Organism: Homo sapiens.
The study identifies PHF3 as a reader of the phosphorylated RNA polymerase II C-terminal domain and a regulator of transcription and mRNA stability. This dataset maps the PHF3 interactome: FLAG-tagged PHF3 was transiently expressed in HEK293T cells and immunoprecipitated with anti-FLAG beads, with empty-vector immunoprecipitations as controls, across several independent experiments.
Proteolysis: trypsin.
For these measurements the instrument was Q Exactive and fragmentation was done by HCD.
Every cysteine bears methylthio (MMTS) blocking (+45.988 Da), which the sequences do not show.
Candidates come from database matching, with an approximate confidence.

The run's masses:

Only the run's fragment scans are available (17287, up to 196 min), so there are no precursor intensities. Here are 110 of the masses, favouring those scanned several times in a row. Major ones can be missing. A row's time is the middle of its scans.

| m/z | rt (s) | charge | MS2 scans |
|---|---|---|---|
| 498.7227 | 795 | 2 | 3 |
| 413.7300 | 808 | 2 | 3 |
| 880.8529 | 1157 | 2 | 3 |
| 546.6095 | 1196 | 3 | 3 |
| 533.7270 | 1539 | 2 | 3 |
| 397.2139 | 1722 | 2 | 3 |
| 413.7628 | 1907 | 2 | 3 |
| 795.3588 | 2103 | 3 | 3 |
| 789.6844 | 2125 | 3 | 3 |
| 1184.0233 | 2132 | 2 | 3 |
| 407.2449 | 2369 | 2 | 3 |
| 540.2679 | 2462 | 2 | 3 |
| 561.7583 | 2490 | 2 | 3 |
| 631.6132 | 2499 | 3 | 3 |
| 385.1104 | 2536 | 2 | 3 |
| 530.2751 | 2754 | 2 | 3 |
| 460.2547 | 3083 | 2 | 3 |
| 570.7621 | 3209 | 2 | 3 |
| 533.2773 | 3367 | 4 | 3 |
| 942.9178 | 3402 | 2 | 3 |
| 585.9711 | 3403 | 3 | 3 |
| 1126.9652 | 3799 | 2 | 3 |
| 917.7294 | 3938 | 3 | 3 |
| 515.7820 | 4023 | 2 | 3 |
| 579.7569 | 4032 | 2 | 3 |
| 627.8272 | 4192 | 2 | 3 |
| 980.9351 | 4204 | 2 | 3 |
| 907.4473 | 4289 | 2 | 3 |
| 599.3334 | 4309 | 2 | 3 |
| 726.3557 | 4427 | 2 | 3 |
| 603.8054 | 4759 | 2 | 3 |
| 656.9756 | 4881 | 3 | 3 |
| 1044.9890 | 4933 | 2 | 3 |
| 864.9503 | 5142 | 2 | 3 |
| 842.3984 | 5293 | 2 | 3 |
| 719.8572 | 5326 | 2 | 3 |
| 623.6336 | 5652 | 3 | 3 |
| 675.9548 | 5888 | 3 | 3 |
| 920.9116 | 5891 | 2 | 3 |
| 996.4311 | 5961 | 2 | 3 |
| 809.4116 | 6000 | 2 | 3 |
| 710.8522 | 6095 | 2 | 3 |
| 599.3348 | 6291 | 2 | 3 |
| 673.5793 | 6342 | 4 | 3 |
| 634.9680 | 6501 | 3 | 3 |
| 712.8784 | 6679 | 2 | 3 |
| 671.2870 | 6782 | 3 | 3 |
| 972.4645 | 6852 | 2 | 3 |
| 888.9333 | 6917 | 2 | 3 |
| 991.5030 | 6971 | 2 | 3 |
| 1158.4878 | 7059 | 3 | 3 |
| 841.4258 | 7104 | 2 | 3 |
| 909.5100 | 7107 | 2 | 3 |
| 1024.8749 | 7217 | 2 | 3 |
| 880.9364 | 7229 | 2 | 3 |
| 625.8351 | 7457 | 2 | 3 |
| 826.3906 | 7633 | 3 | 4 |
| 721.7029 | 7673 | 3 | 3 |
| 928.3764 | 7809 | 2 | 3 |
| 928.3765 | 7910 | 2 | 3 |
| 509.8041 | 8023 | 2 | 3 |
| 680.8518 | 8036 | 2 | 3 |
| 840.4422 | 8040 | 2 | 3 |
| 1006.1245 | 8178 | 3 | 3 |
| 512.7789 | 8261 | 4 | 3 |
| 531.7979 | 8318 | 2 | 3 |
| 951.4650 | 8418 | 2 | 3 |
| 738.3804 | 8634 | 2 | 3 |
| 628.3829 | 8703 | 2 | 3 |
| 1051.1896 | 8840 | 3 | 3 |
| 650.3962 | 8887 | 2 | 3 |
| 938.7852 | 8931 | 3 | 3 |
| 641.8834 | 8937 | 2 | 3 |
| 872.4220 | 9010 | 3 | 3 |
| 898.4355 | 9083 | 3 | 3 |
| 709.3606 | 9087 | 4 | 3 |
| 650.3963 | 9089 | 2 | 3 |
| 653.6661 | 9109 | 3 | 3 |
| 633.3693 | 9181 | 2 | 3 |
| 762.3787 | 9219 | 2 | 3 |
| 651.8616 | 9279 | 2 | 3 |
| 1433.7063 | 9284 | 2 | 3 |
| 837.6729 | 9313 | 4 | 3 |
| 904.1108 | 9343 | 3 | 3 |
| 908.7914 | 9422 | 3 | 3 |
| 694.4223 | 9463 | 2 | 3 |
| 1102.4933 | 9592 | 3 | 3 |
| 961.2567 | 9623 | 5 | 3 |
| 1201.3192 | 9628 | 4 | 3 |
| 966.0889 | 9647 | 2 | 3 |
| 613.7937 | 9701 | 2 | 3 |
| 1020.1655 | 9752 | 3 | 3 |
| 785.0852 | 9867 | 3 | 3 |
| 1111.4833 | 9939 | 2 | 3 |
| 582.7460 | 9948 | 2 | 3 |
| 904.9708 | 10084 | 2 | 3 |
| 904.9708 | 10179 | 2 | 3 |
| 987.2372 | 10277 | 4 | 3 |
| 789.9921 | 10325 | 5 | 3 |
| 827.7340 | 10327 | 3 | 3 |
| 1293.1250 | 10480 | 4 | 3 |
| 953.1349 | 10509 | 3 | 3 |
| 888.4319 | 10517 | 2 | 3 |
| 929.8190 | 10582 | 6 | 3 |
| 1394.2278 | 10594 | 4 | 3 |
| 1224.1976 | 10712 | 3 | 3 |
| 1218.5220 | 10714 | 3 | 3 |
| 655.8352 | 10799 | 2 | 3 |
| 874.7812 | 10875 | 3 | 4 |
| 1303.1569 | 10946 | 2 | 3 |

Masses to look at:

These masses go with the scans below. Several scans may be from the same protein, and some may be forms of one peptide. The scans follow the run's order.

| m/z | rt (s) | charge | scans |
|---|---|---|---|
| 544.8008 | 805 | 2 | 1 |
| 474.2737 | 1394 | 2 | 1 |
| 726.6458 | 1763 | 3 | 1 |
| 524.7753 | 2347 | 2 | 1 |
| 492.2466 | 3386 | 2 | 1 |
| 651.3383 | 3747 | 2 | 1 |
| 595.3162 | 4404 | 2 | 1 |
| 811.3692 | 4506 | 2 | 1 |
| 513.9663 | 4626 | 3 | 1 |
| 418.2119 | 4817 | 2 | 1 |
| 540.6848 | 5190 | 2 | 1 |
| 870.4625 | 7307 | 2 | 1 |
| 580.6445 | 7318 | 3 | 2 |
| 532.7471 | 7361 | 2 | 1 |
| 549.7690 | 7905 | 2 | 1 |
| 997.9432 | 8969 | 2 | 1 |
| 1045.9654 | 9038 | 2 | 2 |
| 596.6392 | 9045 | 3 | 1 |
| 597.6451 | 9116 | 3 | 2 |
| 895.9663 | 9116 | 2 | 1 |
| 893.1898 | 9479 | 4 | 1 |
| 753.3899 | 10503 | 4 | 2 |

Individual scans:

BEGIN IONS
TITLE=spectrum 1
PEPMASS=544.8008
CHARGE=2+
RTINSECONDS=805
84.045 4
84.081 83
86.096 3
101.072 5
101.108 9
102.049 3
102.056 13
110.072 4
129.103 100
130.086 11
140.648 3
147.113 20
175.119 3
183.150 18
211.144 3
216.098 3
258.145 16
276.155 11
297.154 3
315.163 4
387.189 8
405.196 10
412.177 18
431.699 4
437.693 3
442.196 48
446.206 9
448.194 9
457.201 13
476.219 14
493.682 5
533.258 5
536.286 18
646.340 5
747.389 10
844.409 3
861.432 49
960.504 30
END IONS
Peak labels: 84.045 is imm. E-18, 84.081 is imm. K-17, 86.096 is imm. L/I, 101.072 is imm. Q, 101.108 is a1, 102.056 is imm. E, 129.103 is y1-18, 130.086 is y1-17, 147.113 is y1, 211.144 is b2-17, 258.145 is y2-18, 276.155 is y2, 315.163 is y5-17^2, 387.189 is y3-18, 405.196 is y3, 533.258 is y4, 536.286 is p-17^2, 646.340 is y5, 747.389 is y6, 844.409 is y7-17, 861.432 is y7, 960.504 is y8
Top hit: KVNTLQEEK (prob. 0.99)
From: Zinc finger and BTB domain-containing protein 24 (ZBTB24, O43167)

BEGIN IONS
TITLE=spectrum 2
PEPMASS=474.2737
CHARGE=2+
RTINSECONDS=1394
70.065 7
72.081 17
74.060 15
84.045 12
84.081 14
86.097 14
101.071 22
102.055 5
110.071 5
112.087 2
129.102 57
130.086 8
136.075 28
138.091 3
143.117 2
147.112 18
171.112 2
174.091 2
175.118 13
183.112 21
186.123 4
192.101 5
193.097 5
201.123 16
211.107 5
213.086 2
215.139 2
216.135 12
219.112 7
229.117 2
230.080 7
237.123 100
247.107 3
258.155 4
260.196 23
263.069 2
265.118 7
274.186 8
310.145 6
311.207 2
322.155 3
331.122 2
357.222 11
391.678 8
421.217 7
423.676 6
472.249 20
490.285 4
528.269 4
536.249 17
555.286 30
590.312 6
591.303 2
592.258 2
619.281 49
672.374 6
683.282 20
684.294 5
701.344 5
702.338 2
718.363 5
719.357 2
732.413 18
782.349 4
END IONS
Peak labels: 74.060 is imm. T, 84.045 is imm. E-18, 84.081 is imm. K-17, 86.097 is imm. L/I, 102.055 is imm. E, 129.102 is y1-18, 130.086 is y1-17, 147.112 is y1, 216.135 is b2, 260.196 is y2, 311.207 is b3-18, 490.285 is y4, 732.413 is y6
Top hit: SKIETEIK (prob. 0.65)
From: Calcyclin-binding protein (CACYBP, Q9HB71), if the peptide is right

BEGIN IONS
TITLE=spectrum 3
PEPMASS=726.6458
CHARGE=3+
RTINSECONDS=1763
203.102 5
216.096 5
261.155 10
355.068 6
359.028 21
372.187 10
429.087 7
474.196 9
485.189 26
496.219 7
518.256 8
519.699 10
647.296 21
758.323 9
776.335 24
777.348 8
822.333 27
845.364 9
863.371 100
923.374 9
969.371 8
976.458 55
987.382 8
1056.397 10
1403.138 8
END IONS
Peak labels: 203.102 is a2, 216.096 is internal-SQ, 261.155 is y2, 372.187 is y3-17, 485.189 is b8-18^2, 518.256 is y4, 647.296 is y5, 758.323 is y6-18, 776.335 is y6, 822.333 is b7-18, 845.364 is y7-18, 863.371 is y7, 969.371 is b8-18, 976.458 is y8, 987.382 is b8, 1056.397 is b9-18
Top hit: ETQTHENM(ox)SQLSEEEQNK (prob. 0.90)
From: Kanadaptin (SLC4A1AP, Q9BWU0)

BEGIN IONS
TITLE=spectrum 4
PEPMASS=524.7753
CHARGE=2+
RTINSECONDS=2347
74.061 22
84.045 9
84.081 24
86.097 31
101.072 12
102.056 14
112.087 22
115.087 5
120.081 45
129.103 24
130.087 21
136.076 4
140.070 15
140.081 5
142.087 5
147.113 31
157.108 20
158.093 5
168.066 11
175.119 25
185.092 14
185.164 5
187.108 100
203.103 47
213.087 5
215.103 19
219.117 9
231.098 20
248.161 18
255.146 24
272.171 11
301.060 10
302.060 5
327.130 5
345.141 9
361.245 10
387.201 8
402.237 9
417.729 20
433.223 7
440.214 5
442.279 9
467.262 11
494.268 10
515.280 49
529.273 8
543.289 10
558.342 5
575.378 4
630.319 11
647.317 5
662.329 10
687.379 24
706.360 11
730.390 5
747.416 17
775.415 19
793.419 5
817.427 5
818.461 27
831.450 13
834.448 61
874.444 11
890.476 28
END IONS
Peak labels: 84.045 is imm. E-18, 84.081 is imm. K-17, 102.056 is imm. E, 112.087 is imm. R-17, 120.081 is imm. F, 129.103 is y1-18, 130.087 is y1-17, 147.113 is y1, 187.108 is a2, 215.103 is b2, 402.237 is y4, 417.729 is y7^2, 433.223 is internal-FER, 467.262 is y8^2, 558.342 is y5, 647.317 is b5, 687.379 is y6, 817.427 is y7-17, 834.448 is y7
Top hit: DVFERPSAK (prob. 0.99)
From: Microfibrillar-associated protein 1 (MFAP1, P55081)
Probably co-isolated: RPSTYGIPR (2+), giving 175.119 is y1, 272.171 is y2, 442.279 is y4, 662.329 is b6, 775.415 is b7, 793.419 is y7, 890.476 is y8

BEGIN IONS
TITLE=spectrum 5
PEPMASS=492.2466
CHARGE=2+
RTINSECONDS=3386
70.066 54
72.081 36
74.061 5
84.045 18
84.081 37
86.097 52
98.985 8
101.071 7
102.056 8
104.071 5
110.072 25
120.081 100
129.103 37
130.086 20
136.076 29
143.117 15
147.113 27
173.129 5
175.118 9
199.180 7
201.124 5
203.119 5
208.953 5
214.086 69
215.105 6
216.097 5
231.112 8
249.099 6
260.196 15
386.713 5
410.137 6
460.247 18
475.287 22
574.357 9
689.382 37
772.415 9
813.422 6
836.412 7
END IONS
Peak labels: 72.081 is imm. V, 84.045 is imm. Q-17, 84.081 is imm. K-17, 86.097 is imm. L/I, 101.071 is imm. Q, 120.081 is imm. F, 129.103 is y1-18, 130.086 is y1-17, 147.113 is y1, 216.097 is internal-SQ, 231.112 is b2-64, 260.196 is y2, 410.137 is b3, 460.247 is p-64^2, 475.287 is y4, 574.357 is y5, 689.382 is y6, 772.415 is y7-64, 836.412 is y7
Top hit: FM(ox)DVSQLK (prob. 0.99)
From: Zinc finger and BTB domain-containing protein 24 (ZBTB24, O43167)

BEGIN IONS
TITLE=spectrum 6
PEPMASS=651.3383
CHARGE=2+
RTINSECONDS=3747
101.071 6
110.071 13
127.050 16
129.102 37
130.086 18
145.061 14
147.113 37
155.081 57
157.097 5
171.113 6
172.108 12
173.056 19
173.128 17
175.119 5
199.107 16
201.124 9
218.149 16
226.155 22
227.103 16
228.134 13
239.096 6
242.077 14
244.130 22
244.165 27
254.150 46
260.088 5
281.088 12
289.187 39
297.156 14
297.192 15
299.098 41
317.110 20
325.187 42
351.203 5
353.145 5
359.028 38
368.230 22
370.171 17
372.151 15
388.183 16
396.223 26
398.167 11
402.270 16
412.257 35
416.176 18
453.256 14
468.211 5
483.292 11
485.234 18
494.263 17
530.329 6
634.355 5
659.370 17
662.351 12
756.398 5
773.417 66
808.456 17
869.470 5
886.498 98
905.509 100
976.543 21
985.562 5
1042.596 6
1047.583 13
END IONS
Peak labels: 101.071 is imm. Q, 129.102 is y1-18, 130.086 is y1-17, 145.061 is a2, 147.113 is y1, 173.056 is b2, 201.124 is y2-17, 218.149 is y2, 242.077 is b3-18, 244.130 is internal-SGV, 260.088 is b3, 289.187 is y3, 299.098 is b4-18, 317.110 is b4, 372.151 is internal-NEQ, 388.183 is a5, 398.167 is b5-18, 402.270 is y4, 416.176 is b5, 485.234 is internal-LNEQ, 530.329 is y5, 659.370 is y6, 756.398 is y7-17, 773.417 is y7, 869.470 is y8-17, 886.498 is y8, 985.562 is y9, 1042.596 is y10
Top hit: GDSGVLNEQIAAK (prob. 0.99)
From: Zinc finger and BTB domain-containing protein 24 (ZBTB24, O43167)

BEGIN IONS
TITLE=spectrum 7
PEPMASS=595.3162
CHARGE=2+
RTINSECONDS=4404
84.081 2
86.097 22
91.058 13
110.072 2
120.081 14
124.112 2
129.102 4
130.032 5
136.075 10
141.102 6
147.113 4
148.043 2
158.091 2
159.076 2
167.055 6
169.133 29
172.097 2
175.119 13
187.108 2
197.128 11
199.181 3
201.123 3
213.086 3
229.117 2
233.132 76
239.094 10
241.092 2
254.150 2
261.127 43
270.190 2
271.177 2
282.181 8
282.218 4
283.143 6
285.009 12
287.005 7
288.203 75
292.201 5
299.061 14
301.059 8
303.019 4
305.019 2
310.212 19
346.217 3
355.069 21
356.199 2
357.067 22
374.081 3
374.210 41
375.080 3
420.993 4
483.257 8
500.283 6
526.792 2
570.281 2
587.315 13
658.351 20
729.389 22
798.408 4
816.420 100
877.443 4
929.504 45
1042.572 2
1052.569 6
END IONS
Peak labels: 86.097 is imm. L/I, 158.091 is y1-17, 159.076 is internal-SA, 175.119 is y1, 197.128 is b2-64, 201.123 is internal-IS, 213.086 is internal-PD, 229.117 is internal-DI, 233.132 is a2, 261.127 is b2, 270.190 is y2-18, 271.177 is y2-17, 288.203 is y2, 310.212 is b3-64, 346.217 is a3, 356.199 is b3-18, 374.210 is b3, 483.257 is y4-17, 500.283 is y4, 587.315 is y5, 658.351 is y6, 729.389 is y7, 798.408 is y8-18, 816.420 is y8, 929.504 is y9
Top hit: M(ox)LISAASPDIR (prob. 0.99)
From: Transcription factor E2F7 (E2F7, Q96AV8)

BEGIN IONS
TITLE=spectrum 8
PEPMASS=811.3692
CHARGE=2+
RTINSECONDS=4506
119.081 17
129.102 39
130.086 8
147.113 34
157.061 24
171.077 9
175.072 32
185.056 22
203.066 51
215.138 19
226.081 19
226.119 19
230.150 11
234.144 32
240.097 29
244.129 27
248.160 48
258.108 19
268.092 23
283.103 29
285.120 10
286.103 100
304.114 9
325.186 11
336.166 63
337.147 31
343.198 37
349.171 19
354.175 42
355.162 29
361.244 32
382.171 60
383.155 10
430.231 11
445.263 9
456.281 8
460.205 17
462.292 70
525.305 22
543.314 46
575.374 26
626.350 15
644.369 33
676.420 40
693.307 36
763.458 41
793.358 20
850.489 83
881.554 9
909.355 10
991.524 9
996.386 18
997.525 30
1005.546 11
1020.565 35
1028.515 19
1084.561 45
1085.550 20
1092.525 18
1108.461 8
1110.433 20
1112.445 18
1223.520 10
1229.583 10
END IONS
Peak labels: -
Top hit: none found

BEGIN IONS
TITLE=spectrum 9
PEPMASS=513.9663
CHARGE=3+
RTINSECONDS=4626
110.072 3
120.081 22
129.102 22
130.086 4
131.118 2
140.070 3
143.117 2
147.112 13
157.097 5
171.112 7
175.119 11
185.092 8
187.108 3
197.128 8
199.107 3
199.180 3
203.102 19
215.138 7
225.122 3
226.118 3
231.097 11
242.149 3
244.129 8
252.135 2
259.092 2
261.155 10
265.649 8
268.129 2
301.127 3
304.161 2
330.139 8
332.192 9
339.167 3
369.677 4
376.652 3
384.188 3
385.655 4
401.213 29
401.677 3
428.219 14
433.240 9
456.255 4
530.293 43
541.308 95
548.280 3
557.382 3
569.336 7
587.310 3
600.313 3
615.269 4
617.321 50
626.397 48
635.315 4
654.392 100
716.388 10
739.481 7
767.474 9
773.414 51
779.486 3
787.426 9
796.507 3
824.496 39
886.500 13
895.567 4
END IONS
Peak labels: 129.102 is y1-18, 130.086 is y1-17, 143.117 is internal-LG-28, 147.112 is y1, 157.097 is internal-GV, 171.112 is internal-LG, 185.092 is internal-SP, 187.108 is internal-VS, 199.107 is internal-PT, 244.129 is y2-17, 261.155 is y2, 265.649 is y5^2, 332.192 is y3, 384.188 is internal-PTAN, 428.219 is b4, 433.240 is y4, 530.293 is y5, 541.308 is b5, 617.321 is y6, 626.397 is a6, 654.392 is b6, 716.388 is y7, 739.481 is a7, 767.474 is b7, 773.414 is y8, 796.507 is a8, 824.496 is b8, 886.500 is y9
Top hit: REAALILGVSPTANK (prob. 0.99)
From: Mitochondrial import inner membrane translocase subunit TIM14 (DNAJC19, Q96DA6)

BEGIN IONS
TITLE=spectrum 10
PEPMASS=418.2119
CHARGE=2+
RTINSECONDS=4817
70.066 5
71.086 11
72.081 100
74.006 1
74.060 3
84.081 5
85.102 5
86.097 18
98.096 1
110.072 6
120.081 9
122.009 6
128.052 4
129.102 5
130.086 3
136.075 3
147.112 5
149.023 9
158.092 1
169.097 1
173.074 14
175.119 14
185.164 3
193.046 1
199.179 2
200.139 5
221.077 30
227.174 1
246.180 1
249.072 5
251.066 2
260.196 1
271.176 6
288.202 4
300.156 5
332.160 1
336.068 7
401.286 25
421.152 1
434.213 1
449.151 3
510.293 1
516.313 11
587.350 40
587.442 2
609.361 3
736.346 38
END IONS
Peak labels: 72.081 is imm. V, 86.097 is imm. L/I, 158.092 is y1-17, 175.119 is y1, 199.179 is internal-LI-28, 221.077 is a2, 227.174 is internal-LI, 249.072 is b2, 271.176 is y2-17, 288.202 is y2, 300.156 is internal-ADL, 336.068 is internal-CAD, 401.286 is y3, 449.151 is internal-CADL, 516.313 is y4, 587.350 is y5, 736.346 is y6
Top hit: VCADLIR (prob. 0.99)
From: Small ribosomal subunit protein uS10 (RPS20, P60866)

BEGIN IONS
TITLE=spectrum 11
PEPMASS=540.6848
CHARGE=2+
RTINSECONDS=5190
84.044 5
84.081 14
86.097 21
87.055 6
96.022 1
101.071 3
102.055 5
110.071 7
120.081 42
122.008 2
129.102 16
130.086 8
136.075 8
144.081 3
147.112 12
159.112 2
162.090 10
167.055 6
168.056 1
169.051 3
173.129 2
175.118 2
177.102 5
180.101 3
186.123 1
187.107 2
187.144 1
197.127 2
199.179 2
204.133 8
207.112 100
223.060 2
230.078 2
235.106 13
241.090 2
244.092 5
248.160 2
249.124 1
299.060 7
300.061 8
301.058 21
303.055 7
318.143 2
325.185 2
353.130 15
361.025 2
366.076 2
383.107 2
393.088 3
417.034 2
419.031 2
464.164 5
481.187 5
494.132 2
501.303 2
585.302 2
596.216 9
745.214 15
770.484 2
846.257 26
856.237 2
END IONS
Peak labels: 84.044 is imm. Q-17, 84.081 is imm. K-17, 101.071 is imm. Q, 120.081 is imm. F, 129.102 is y1-18, 130.086 is y1-17, 147.112 is y1, 186.123 is y2-18, 187.107 is y2-17, 204.133 is y2, 207.112 is a2, 235.106 is b2, 244.092 is internal-DQ, 249.124 is internal-FT, 318.143 is b3-18, 353.130 is y3, 366.076 is internal-TCD, 393.088 is internal-CDQ, 464.164 is y4-17, 481.187 is y4, 494.132 is internal-TCDQ, 596.216 is y5, 745.214 is y6, 846.257 is y7
Top hit: SFTCDQCGK (prob. 0.99)
From: Zinc finger and BTB domain-containing protein 24 (ZBTB24, O43167)

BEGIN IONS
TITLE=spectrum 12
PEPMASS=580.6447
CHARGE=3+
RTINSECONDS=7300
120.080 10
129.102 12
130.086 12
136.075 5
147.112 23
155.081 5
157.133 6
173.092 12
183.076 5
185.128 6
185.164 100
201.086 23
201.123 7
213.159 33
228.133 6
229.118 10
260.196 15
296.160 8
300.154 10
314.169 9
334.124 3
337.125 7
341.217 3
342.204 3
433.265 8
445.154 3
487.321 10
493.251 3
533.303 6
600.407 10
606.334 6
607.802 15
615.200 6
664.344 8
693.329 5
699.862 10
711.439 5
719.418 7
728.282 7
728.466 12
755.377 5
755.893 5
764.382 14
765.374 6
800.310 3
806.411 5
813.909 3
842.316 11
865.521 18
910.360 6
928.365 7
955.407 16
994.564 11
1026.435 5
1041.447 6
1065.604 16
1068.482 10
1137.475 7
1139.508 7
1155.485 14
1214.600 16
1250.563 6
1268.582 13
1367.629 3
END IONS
Peak labels: 129.102 is y1-18, 130.086 is y1-17, 147.112 is y1, 157.133 is internal-AL-28, 173.092 is internal-EA-28, 183.076 is internal-EA-18, 185.128 is internal-AL, 185.164 is a2, 201.086 is internal-EA, 201.123 is internal-VE-28, 213.159 is b2, 228.133 is internal-IN, 229.118 is internal-VE, 260.196 is y2, 296.160 is internal-EAL-18, 300.154 is internal-VEA, 314.169 is internal-EAL, 334.124 is internal-ALC, 341.217 is internal-INL, 342.204 is b3, 433.265 is y7^2, 487.321 is y4, 493.251 is internal-HQIN, 533.303 is y9^2, 600.407 is y5, 607.802 is y10^2, 664.344 is y11^2, 699.862 is y12^2, 711.439 is y6-17, 728.466 is y6, 755.377 is y13-18^2, 764.382 is y13^2, 813.909 is y14^2, 865.521 is y7, 994.564 is y8, 1065.604 is y9, 1214.600 is y10, 1367.629 is b12
Top hit: LVEALCAEHQINLIK (prob. 0.99)
From: Small ribosomal subunit protein eS12 (RPS12, P25398)

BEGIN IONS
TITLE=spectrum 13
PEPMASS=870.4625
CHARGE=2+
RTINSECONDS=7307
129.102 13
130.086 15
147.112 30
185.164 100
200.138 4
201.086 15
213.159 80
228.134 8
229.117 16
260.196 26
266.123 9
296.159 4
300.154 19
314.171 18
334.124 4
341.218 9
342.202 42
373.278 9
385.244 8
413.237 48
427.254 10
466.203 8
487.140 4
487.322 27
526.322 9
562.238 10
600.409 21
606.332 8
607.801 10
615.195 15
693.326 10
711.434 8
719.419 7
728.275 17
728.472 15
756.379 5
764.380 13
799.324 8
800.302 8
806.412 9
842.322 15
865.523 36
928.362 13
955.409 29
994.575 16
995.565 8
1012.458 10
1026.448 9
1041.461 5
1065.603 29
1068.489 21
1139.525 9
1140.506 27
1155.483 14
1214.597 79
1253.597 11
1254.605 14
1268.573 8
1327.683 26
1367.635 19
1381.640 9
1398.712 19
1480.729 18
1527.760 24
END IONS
Same neutral mass as scan 12, in a different charge state and at about the same time. The peaks in common include scan 12's y4, y5, y7, y8, y9, y10, y10^2 and y13^2.
Peak labels: 129.102 is y1-18, 130.086 is y1-17, 147.112 is y1, 185.164 is a2, 200.138 is internal-IN-28, 201.086 is internal-EA, 213.159 is b2, 228.134 is internal-IN, 229.117 is internal-VE, 260.196 is y2, 266.123 is internal-HQ, 296.159 is internal-EAL-18, 300.154 is internal-VEA, 314.171 is internal-EAL, 334.124 is internal-ALC, 341.218 is internal-INL, 342.202 is b3, 373.278 is y3, 385.244 is a4, 413.237 is b4, 466.203 is internal-AEHQ, 487.140 is internal-CAEH, 487.322 is y4, 526.322 is b5, 600.409 is y5, 607.801 is y10^2, 711.434 is y6-17, 764.380 is y13^2, 865.523 is y7, 994.575 is y8, 1012.458 is b9, 1065.603 is y9, 1140.506 is b10, 1214.597 is y10, 1253.597 is b11, 1254.605 is b11 iso1, 1327.683 is y11, 1367.635 is b12, 1398.712 is y12, 1480.729 is b13, 1527.760 is y13
Top hit: LVEALCAEHQINLIK (prob. 0.99)
From: Small ribosomal subunit protein eS12 (RPS12, P25398)

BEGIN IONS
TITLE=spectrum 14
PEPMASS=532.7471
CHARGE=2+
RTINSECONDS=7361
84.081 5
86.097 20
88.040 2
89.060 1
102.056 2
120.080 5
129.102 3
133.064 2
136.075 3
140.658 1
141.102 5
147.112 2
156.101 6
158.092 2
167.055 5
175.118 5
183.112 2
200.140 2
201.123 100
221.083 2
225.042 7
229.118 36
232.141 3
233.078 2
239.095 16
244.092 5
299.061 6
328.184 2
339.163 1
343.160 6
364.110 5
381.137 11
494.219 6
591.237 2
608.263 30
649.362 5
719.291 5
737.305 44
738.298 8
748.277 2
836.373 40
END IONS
Peak labels: 86.097 is imm. L/I, 88.040 is a1, 102.056 is imm. E, 158.092 is y1-17, 175.118 is y1, 201.123 is a2, 229.118 is b2, 232.141 is y2, 244.092 is internal-EN, 328.184 is b3, 343.160 is internal-VEN, 364.110 is y3-17, 381.137 is y3, 494.219 is y4, 591.237 is y5-17, 608.263 is y5, 719.291 is y6-18, 737.305 is y6, 836.373 is y7
Top hit: DIVENICGR (prob. 0.99)
From: Lamina-associated polypeptide 2, isoform alpha (TMPO, P42166)

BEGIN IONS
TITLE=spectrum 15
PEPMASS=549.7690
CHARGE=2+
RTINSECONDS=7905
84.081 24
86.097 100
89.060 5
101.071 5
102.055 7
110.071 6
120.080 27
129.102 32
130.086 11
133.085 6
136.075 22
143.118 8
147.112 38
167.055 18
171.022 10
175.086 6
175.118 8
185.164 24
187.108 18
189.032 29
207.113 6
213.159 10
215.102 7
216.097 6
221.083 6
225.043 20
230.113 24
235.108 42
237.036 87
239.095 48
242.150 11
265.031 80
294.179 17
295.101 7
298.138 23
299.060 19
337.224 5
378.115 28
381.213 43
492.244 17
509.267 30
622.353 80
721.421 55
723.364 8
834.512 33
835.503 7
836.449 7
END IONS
Peak labels: 84.081 is imm. K-17, 86.097 is imm. L/I, 101.071 is imm. Q, 120.080 is imm. F, 129.102 is y1-18, 130.086 is y1-17, 147.112 is y1, 185.164 is internal-LV-28, 207.113 is internal-SF-28, 213.159 is internal-LV, 216.097 is internal-QS, 235.108 is internal-SF, 237.036 is a2, 242.150 is internal-LQ, 265.031 is b2, 294.179 is y2, 378.115 is b3, 381.213 is y3, 492.244 is y4-17, 509.267 is y4, 622.353 is y5, 721.421 is y6, 834.512 is y7
Top hit: DCLVLQSFK (prob. 0.99)
From: Phosphatidylinositol 4-phosphate 5-kinase type-1 alpha (PIP5K1A, Q99755) (or a close relative)

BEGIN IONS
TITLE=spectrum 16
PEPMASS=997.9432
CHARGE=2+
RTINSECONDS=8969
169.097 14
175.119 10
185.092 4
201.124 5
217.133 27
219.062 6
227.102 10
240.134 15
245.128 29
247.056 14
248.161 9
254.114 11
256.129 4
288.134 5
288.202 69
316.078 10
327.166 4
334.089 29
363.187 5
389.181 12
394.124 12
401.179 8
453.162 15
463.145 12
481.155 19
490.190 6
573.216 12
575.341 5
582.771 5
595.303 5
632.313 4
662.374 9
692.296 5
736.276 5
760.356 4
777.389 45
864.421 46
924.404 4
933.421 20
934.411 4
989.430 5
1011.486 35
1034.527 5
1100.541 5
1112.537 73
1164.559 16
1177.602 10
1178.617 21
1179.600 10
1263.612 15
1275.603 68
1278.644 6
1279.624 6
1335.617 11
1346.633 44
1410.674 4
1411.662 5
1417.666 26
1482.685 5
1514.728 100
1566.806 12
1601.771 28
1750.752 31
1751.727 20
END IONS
Peak labels: 169.097 is internal-PA, 175.119 is y1, 185.092 is internal-SP, 217.133 is a2, 219.062 is internal-PC-28, 240.134 is internal-PAA, 245.128 is b2, 247.056 is internal-PC, 256.129 is internal-SPA, 288.202 is y2, 316.078 is internal-PCS-18, 327.166 is internal-SPAA, 334.089 is internal-PCS, 394.124 is b3, 453.162 is a4, 463.145 is b4-18, 481.155 is b4, 490.190 is internal-PNYD, 573.216 is internal-PCSPAA, 760.356 is y6-17, 777.389 is y6, 864.421 is y7, 924.404 is y16^2, 989.430 is p-17^2, 1011.486 is y8, 1112.537 is y9, 1275.603 is y10, 1346.633 is y11, 1417.666 is y12, 1514.728 is y13, 1601.771 is y14, 1750.752 is y15
Top hit: FPCSPAAYTFSPNYDLR (prob. 0.99)
From: SLIT and NTRK-like protein 5 (SLITRK5, O94991)

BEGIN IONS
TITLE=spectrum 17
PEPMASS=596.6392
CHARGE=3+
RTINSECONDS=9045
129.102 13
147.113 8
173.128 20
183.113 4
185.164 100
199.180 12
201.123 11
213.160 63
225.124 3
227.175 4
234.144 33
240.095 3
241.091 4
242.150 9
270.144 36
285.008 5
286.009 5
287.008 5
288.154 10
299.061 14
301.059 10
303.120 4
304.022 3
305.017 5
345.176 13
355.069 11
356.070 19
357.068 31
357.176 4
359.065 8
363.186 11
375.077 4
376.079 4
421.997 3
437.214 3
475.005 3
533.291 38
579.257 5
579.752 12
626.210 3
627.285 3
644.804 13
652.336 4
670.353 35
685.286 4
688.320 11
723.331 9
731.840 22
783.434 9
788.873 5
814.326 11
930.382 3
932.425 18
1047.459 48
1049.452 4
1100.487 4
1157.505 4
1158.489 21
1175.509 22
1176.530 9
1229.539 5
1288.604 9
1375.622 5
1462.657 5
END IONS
Peak labels: 129.102 is y1-18, 147.113 is y1, 173.128 is internal-IS-28, 183.113 is internal-IS-18, 185.164 is a2, 199.180 is internal-LI-28, 201.123 is internal-IS, 213.160 is b2, 227.175 is internal-LI, 234.144 is y2, 242.150 is internal-LQ, 270.144 is internal-ISS-18, 288.154 is internal-ISS, 345.176 is y3-18, 357.176 is internal-LQD, 363.186 is y3, 437.214 is internal-HGIE, 533.291 is y5, 579.257 is y10-18^2, 579.752 is y10-17^2, 644.804 is y11^2, 652.336 is y6-18, 670.353 is y6, 688.320 is y12^2, 723.331 is y13-17^2, 731.840 is y13^2, 783.434 is y7, 932.425 is y8, 1047.459 is y9, 1157.505 is y10-18, 1158.489 is y10-17, 1175.509 is y10, 1288.604 is y11, 1375.622 is y12, 1462.657 is y13
Top hit: VLISSLQDCLHGIESK (prob. 0.99)
From: Cleavage and polyadenylation specificity factor subunit 6 (CPSF6, Q16630)

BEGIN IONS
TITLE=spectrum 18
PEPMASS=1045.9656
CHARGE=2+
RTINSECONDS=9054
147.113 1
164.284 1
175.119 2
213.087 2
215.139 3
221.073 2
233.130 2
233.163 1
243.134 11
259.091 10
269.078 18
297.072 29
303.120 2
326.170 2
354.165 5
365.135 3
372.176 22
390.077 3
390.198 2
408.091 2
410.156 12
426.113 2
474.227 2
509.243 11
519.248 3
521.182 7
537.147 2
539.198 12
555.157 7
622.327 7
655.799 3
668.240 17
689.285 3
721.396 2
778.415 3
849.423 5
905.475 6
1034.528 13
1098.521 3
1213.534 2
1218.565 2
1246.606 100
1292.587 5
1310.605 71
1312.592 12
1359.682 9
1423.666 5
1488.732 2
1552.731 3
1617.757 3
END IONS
Peak labels: 175.119 is y1, 213.087 is internal-PD, 215.139 is internal-IE-28, 243.134 is internal-IE, 259.091 is internal-EE, 269.078 is a2, 297.072 is b2, 326.170 is internal-IPD, 354.165 is internal-IEE-18, 372.176 is internal-IEE, 410.156 is b3, 509.243 is y4, 521.182 is b4-18, 539.198 is b4, 622.327 is y5, 655.799 is y11^2, 668.240 is b5, 721.396 is y6, 905.475 is y8-64, 1034.528 is y9-64, 1098.521 is y9, 1213.534 is y10, 1246.606 is y11-64, 1292.587 is y11-18, 1310.605 is y11, 1359.682 is y12-64, 1423.666 is y12, 1488.732 is y13-64, 1552.731 is y13
Top hit: CFIEEIPDETM(ox)VIGNYR (prob. 0.99)
From: Transmembrane emp24 domain-containing protein 9 (TMED9, Q9BVK6) (or a close relative)

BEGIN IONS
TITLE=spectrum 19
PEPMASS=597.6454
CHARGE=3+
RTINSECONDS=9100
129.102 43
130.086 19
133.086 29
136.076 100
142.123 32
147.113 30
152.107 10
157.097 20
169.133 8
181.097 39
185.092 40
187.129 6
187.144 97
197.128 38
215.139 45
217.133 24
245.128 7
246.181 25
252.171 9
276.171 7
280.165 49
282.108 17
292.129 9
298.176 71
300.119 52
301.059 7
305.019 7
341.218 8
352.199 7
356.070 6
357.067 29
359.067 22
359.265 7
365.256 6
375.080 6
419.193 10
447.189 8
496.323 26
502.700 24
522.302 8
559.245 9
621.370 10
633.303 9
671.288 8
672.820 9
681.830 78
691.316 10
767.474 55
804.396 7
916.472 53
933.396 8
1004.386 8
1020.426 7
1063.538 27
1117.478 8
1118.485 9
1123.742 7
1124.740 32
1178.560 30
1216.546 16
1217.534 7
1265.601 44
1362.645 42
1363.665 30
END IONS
Peak labels: 129.102 is y1-18, 130.086 is y1-17, 147.113 is y1, 157.097 is internal-PS-28, 185.092 is internal-PS, 187.144 is a2, 197.128 is b2-18, 215.139 is b2, 246.181 is y2, 282.108 is internal-PSD-18, 298.176 is b3-18, 300.119 is internal-PSD, 352.199 is internal-LTH, 359.265 is y3, 447.189 is internal-PSDF, 496.323 is y4, 633.303 is y11^2, 672.820 is y12-18^2, 681.830 is y12^2, 767.474 is y7, 916.472 is y8, 1063.538 is y9, 1178.560 is y10, 1265.601 is y11, 1362.645 is y12
Top hit: LTTLPSDFCGLTHLVK (prob. 0.99)
From: Leucine-rich repeat-containing protein 59 (LRRC59, Q96AG4)

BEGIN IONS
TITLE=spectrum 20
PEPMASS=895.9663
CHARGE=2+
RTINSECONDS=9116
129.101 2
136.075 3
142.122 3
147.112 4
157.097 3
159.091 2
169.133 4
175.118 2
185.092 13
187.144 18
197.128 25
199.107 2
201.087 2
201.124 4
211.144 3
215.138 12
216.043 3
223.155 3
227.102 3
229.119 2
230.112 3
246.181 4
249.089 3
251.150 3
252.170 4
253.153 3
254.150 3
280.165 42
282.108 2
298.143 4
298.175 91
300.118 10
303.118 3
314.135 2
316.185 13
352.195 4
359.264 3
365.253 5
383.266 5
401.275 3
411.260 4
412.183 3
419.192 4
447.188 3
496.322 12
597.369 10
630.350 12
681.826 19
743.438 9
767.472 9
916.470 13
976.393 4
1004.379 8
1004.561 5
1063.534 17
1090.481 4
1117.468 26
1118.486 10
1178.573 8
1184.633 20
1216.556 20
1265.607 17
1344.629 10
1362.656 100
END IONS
The same neutral mass as scan 19, in a different charge state and at about the same time. Shared peaks include that scan's y4, y7, y8, y9, y10, y11, y12 and y12^2.
Peak labels: 129.101 is y1-18, 147.112 is y1, 157.097 is internal-PS-28, 185.092 is internal-PS, 187.144 is a2, 197.128 is b2-18, 211.144 is internal-LP, 215.138 is b2, 223.155 is internal-HL-28, 246.181 is y2, 251.150 is internal-HL, 282.108 is internal-PSD-18, 298.175 is b3-18, 300.118 is internal-PSD, 316.185 is b3, 352.195 is internal-LTH, 359.264 is y3, 411.260 is b4-18, 447.188 is internal-PSDF, 496.322 is y4, 597.369 is y5, 681.826 is y12^2, 767.472 is y7, 916.470 is y8, 1063.534 is y9, 1178.573 is y10, 1265.607 is y11, 1344.629 is y12-18, 1362.656 is y12
Top hit: LTTLPSDFCGLTHLVK (prob. 0.99)
From: Leucine-rich repeat-containing protein 59 (LRRC59, Q96AG4)

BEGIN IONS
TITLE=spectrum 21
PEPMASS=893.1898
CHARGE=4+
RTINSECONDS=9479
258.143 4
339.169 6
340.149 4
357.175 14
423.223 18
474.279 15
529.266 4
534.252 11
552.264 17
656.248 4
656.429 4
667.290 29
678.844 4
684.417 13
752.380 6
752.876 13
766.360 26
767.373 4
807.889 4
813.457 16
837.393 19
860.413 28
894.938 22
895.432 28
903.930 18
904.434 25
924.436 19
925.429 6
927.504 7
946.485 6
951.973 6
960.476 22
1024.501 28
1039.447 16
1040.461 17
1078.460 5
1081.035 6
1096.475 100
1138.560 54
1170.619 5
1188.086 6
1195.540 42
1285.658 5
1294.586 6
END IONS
Peak labels: 258.143 is y2-18, 357.175 is internal-IEN, 423.223 is y3, 474.279 is b4, 534.252 is y4-18, 552.264 is y4, 667.290 is y5, 678.844 is b12^2, 684.417 is b6, 752.380 is b13^2, 766.360 is y6, 813.457 is b7, 837.393 is y7, 860.413 is b15^2, 894.938 is b16-18^2, 895.432 is b16-18^2 iso1, 903.930 is b16^2, 904.434 is b16^2 iso1, 924.436 is y8, 927.504 is b8, 951.973 is b17-17^2, 960.476 is b17^2, 1024.501 is b18^2, 1039.447 is y9, 1078.460 is y10-18, 1081.035 is b19^2, 1096.475 is y10, 1138.560 is b20^2, 1170.619 is b10, 1188.086 is b21^2, 1195.540 is y11, 1285.658 is b11
Top hit: GLFRPIENKDDAFTDSLQLDVVGDSAVDEFEK (prob. 0.99)
From: Transcription factor E2F7 (E2F7, Q96AV8)

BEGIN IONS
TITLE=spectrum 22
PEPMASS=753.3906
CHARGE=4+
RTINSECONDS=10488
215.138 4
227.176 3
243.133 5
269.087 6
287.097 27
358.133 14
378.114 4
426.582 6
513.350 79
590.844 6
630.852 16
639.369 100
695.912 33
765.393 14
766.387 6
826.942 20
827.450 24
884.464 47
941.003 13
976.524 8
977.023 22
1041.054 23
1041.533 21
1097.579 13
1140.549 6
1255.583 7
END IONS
Peak labels: 215.138 is internal-TL, 227.176 is internal-LL, 243.133 is internal-LE, 269.087 is b3-18, 287.097 is b3, 358.133 is b4, 378.114 is internal-LDC, 426.582 is y11^3, 513.350 is y4, 590.844 is y10^2, 630.852 is y11-17^2, 639.369 is y11^2, 695.912 is y12^2, 826.942 is y14^2, 827.450 is y14^2 iso1, 884.464 is y15^2, 941.003 is y16^2, 976.524 is y17^2, 1041.054 is y18^2, 1097.579 is y19^2
Top hit: DGNASGTTLLEALDCILPPTRPTDKPLR (prob. 0.90)
From: Elongation factor 1-alpha 1 (EEF1A1, P68104) (or a close relative)

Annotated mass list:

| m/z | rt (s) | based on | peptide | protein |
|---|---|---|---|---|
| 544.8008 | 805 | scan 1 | KVNTLQEEK | ZBTB24 |
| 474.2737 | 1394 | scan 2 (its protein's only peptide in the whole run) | SKIETEIK (uncertain) | CACYBP, if the peptide is right (rests on one peptide) |
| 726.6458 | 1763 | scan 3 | ETQTHENM(ox)SQLSEEEQNK | SLC4A1AP |
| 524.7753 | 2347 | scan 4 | DVFERPSAK | MFAP1 |
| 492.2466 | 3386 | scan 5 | FM(ox)DVSQLK | ZBTB24 |
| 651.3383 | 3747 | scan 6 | GDSGVLNEQIAAK | ZBTB24 |
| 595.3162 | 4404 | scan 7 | M(ox)LISAASPDIR | E2F7 |
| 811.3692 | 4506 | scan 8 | unknown | - |
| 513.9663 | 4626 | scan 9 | REAALILGVSPTANK | DNAJC19 |
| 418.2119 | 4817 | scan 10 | VCADLIR | RPS20 |
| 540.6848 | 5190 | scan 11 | SFTCDQCGK | ZBTB24 |
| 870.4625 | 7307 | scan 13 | LVEALCAEHQINLIK | RPS12 |
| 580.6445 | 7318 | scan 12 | LVEALCAEHQINLIK | RPS12 |
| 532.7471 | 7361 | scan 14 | DIVENICGR | TMPO |
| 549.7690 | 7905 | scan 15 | DCLVLQSFK | PIP5K1A (or a close relative) |
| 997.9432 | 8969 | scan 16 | FPCSPAAYTFSPNYDLR | SLITRK5 |
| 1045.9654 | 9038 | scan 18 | CFIEEIPDETM(ox)VIGNYR | TMED9 (or a close relative) |
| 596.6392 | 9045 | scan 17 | VLISSLQDCLHGIESK | CPSF6 |
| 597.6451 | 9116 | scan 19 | LTTLPSDFCGLTHLVK | LRRC59 |
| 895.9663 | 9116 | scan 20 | LTTLPSDFCGLTHLVK | LRRC59 |
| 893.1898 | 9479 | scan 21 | GLFRPIENKDDAFTDSLQLDVVGDSAVDEFEK | E2F7 |
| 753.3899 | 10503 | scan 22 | DGNASGTTLLEALDCILPPTRPTDKPLR | EEF1A1 (or a close relative) |

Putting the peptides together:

- Scans 1, 5, 6 and 11: 4 peptides of Zinc finger and BTB domain-containing protein 24 (ZBTB24, O43167). These scans cover residues 167-175, 202-214, 377-385 and 415-422 of its 697 residues.
- Scans 7 and 21: 2 peptides of Transcription factor E2F7 (E2F7, Q96AV8). These scans cover residues 89-99 and 106-137 of its 911 residues.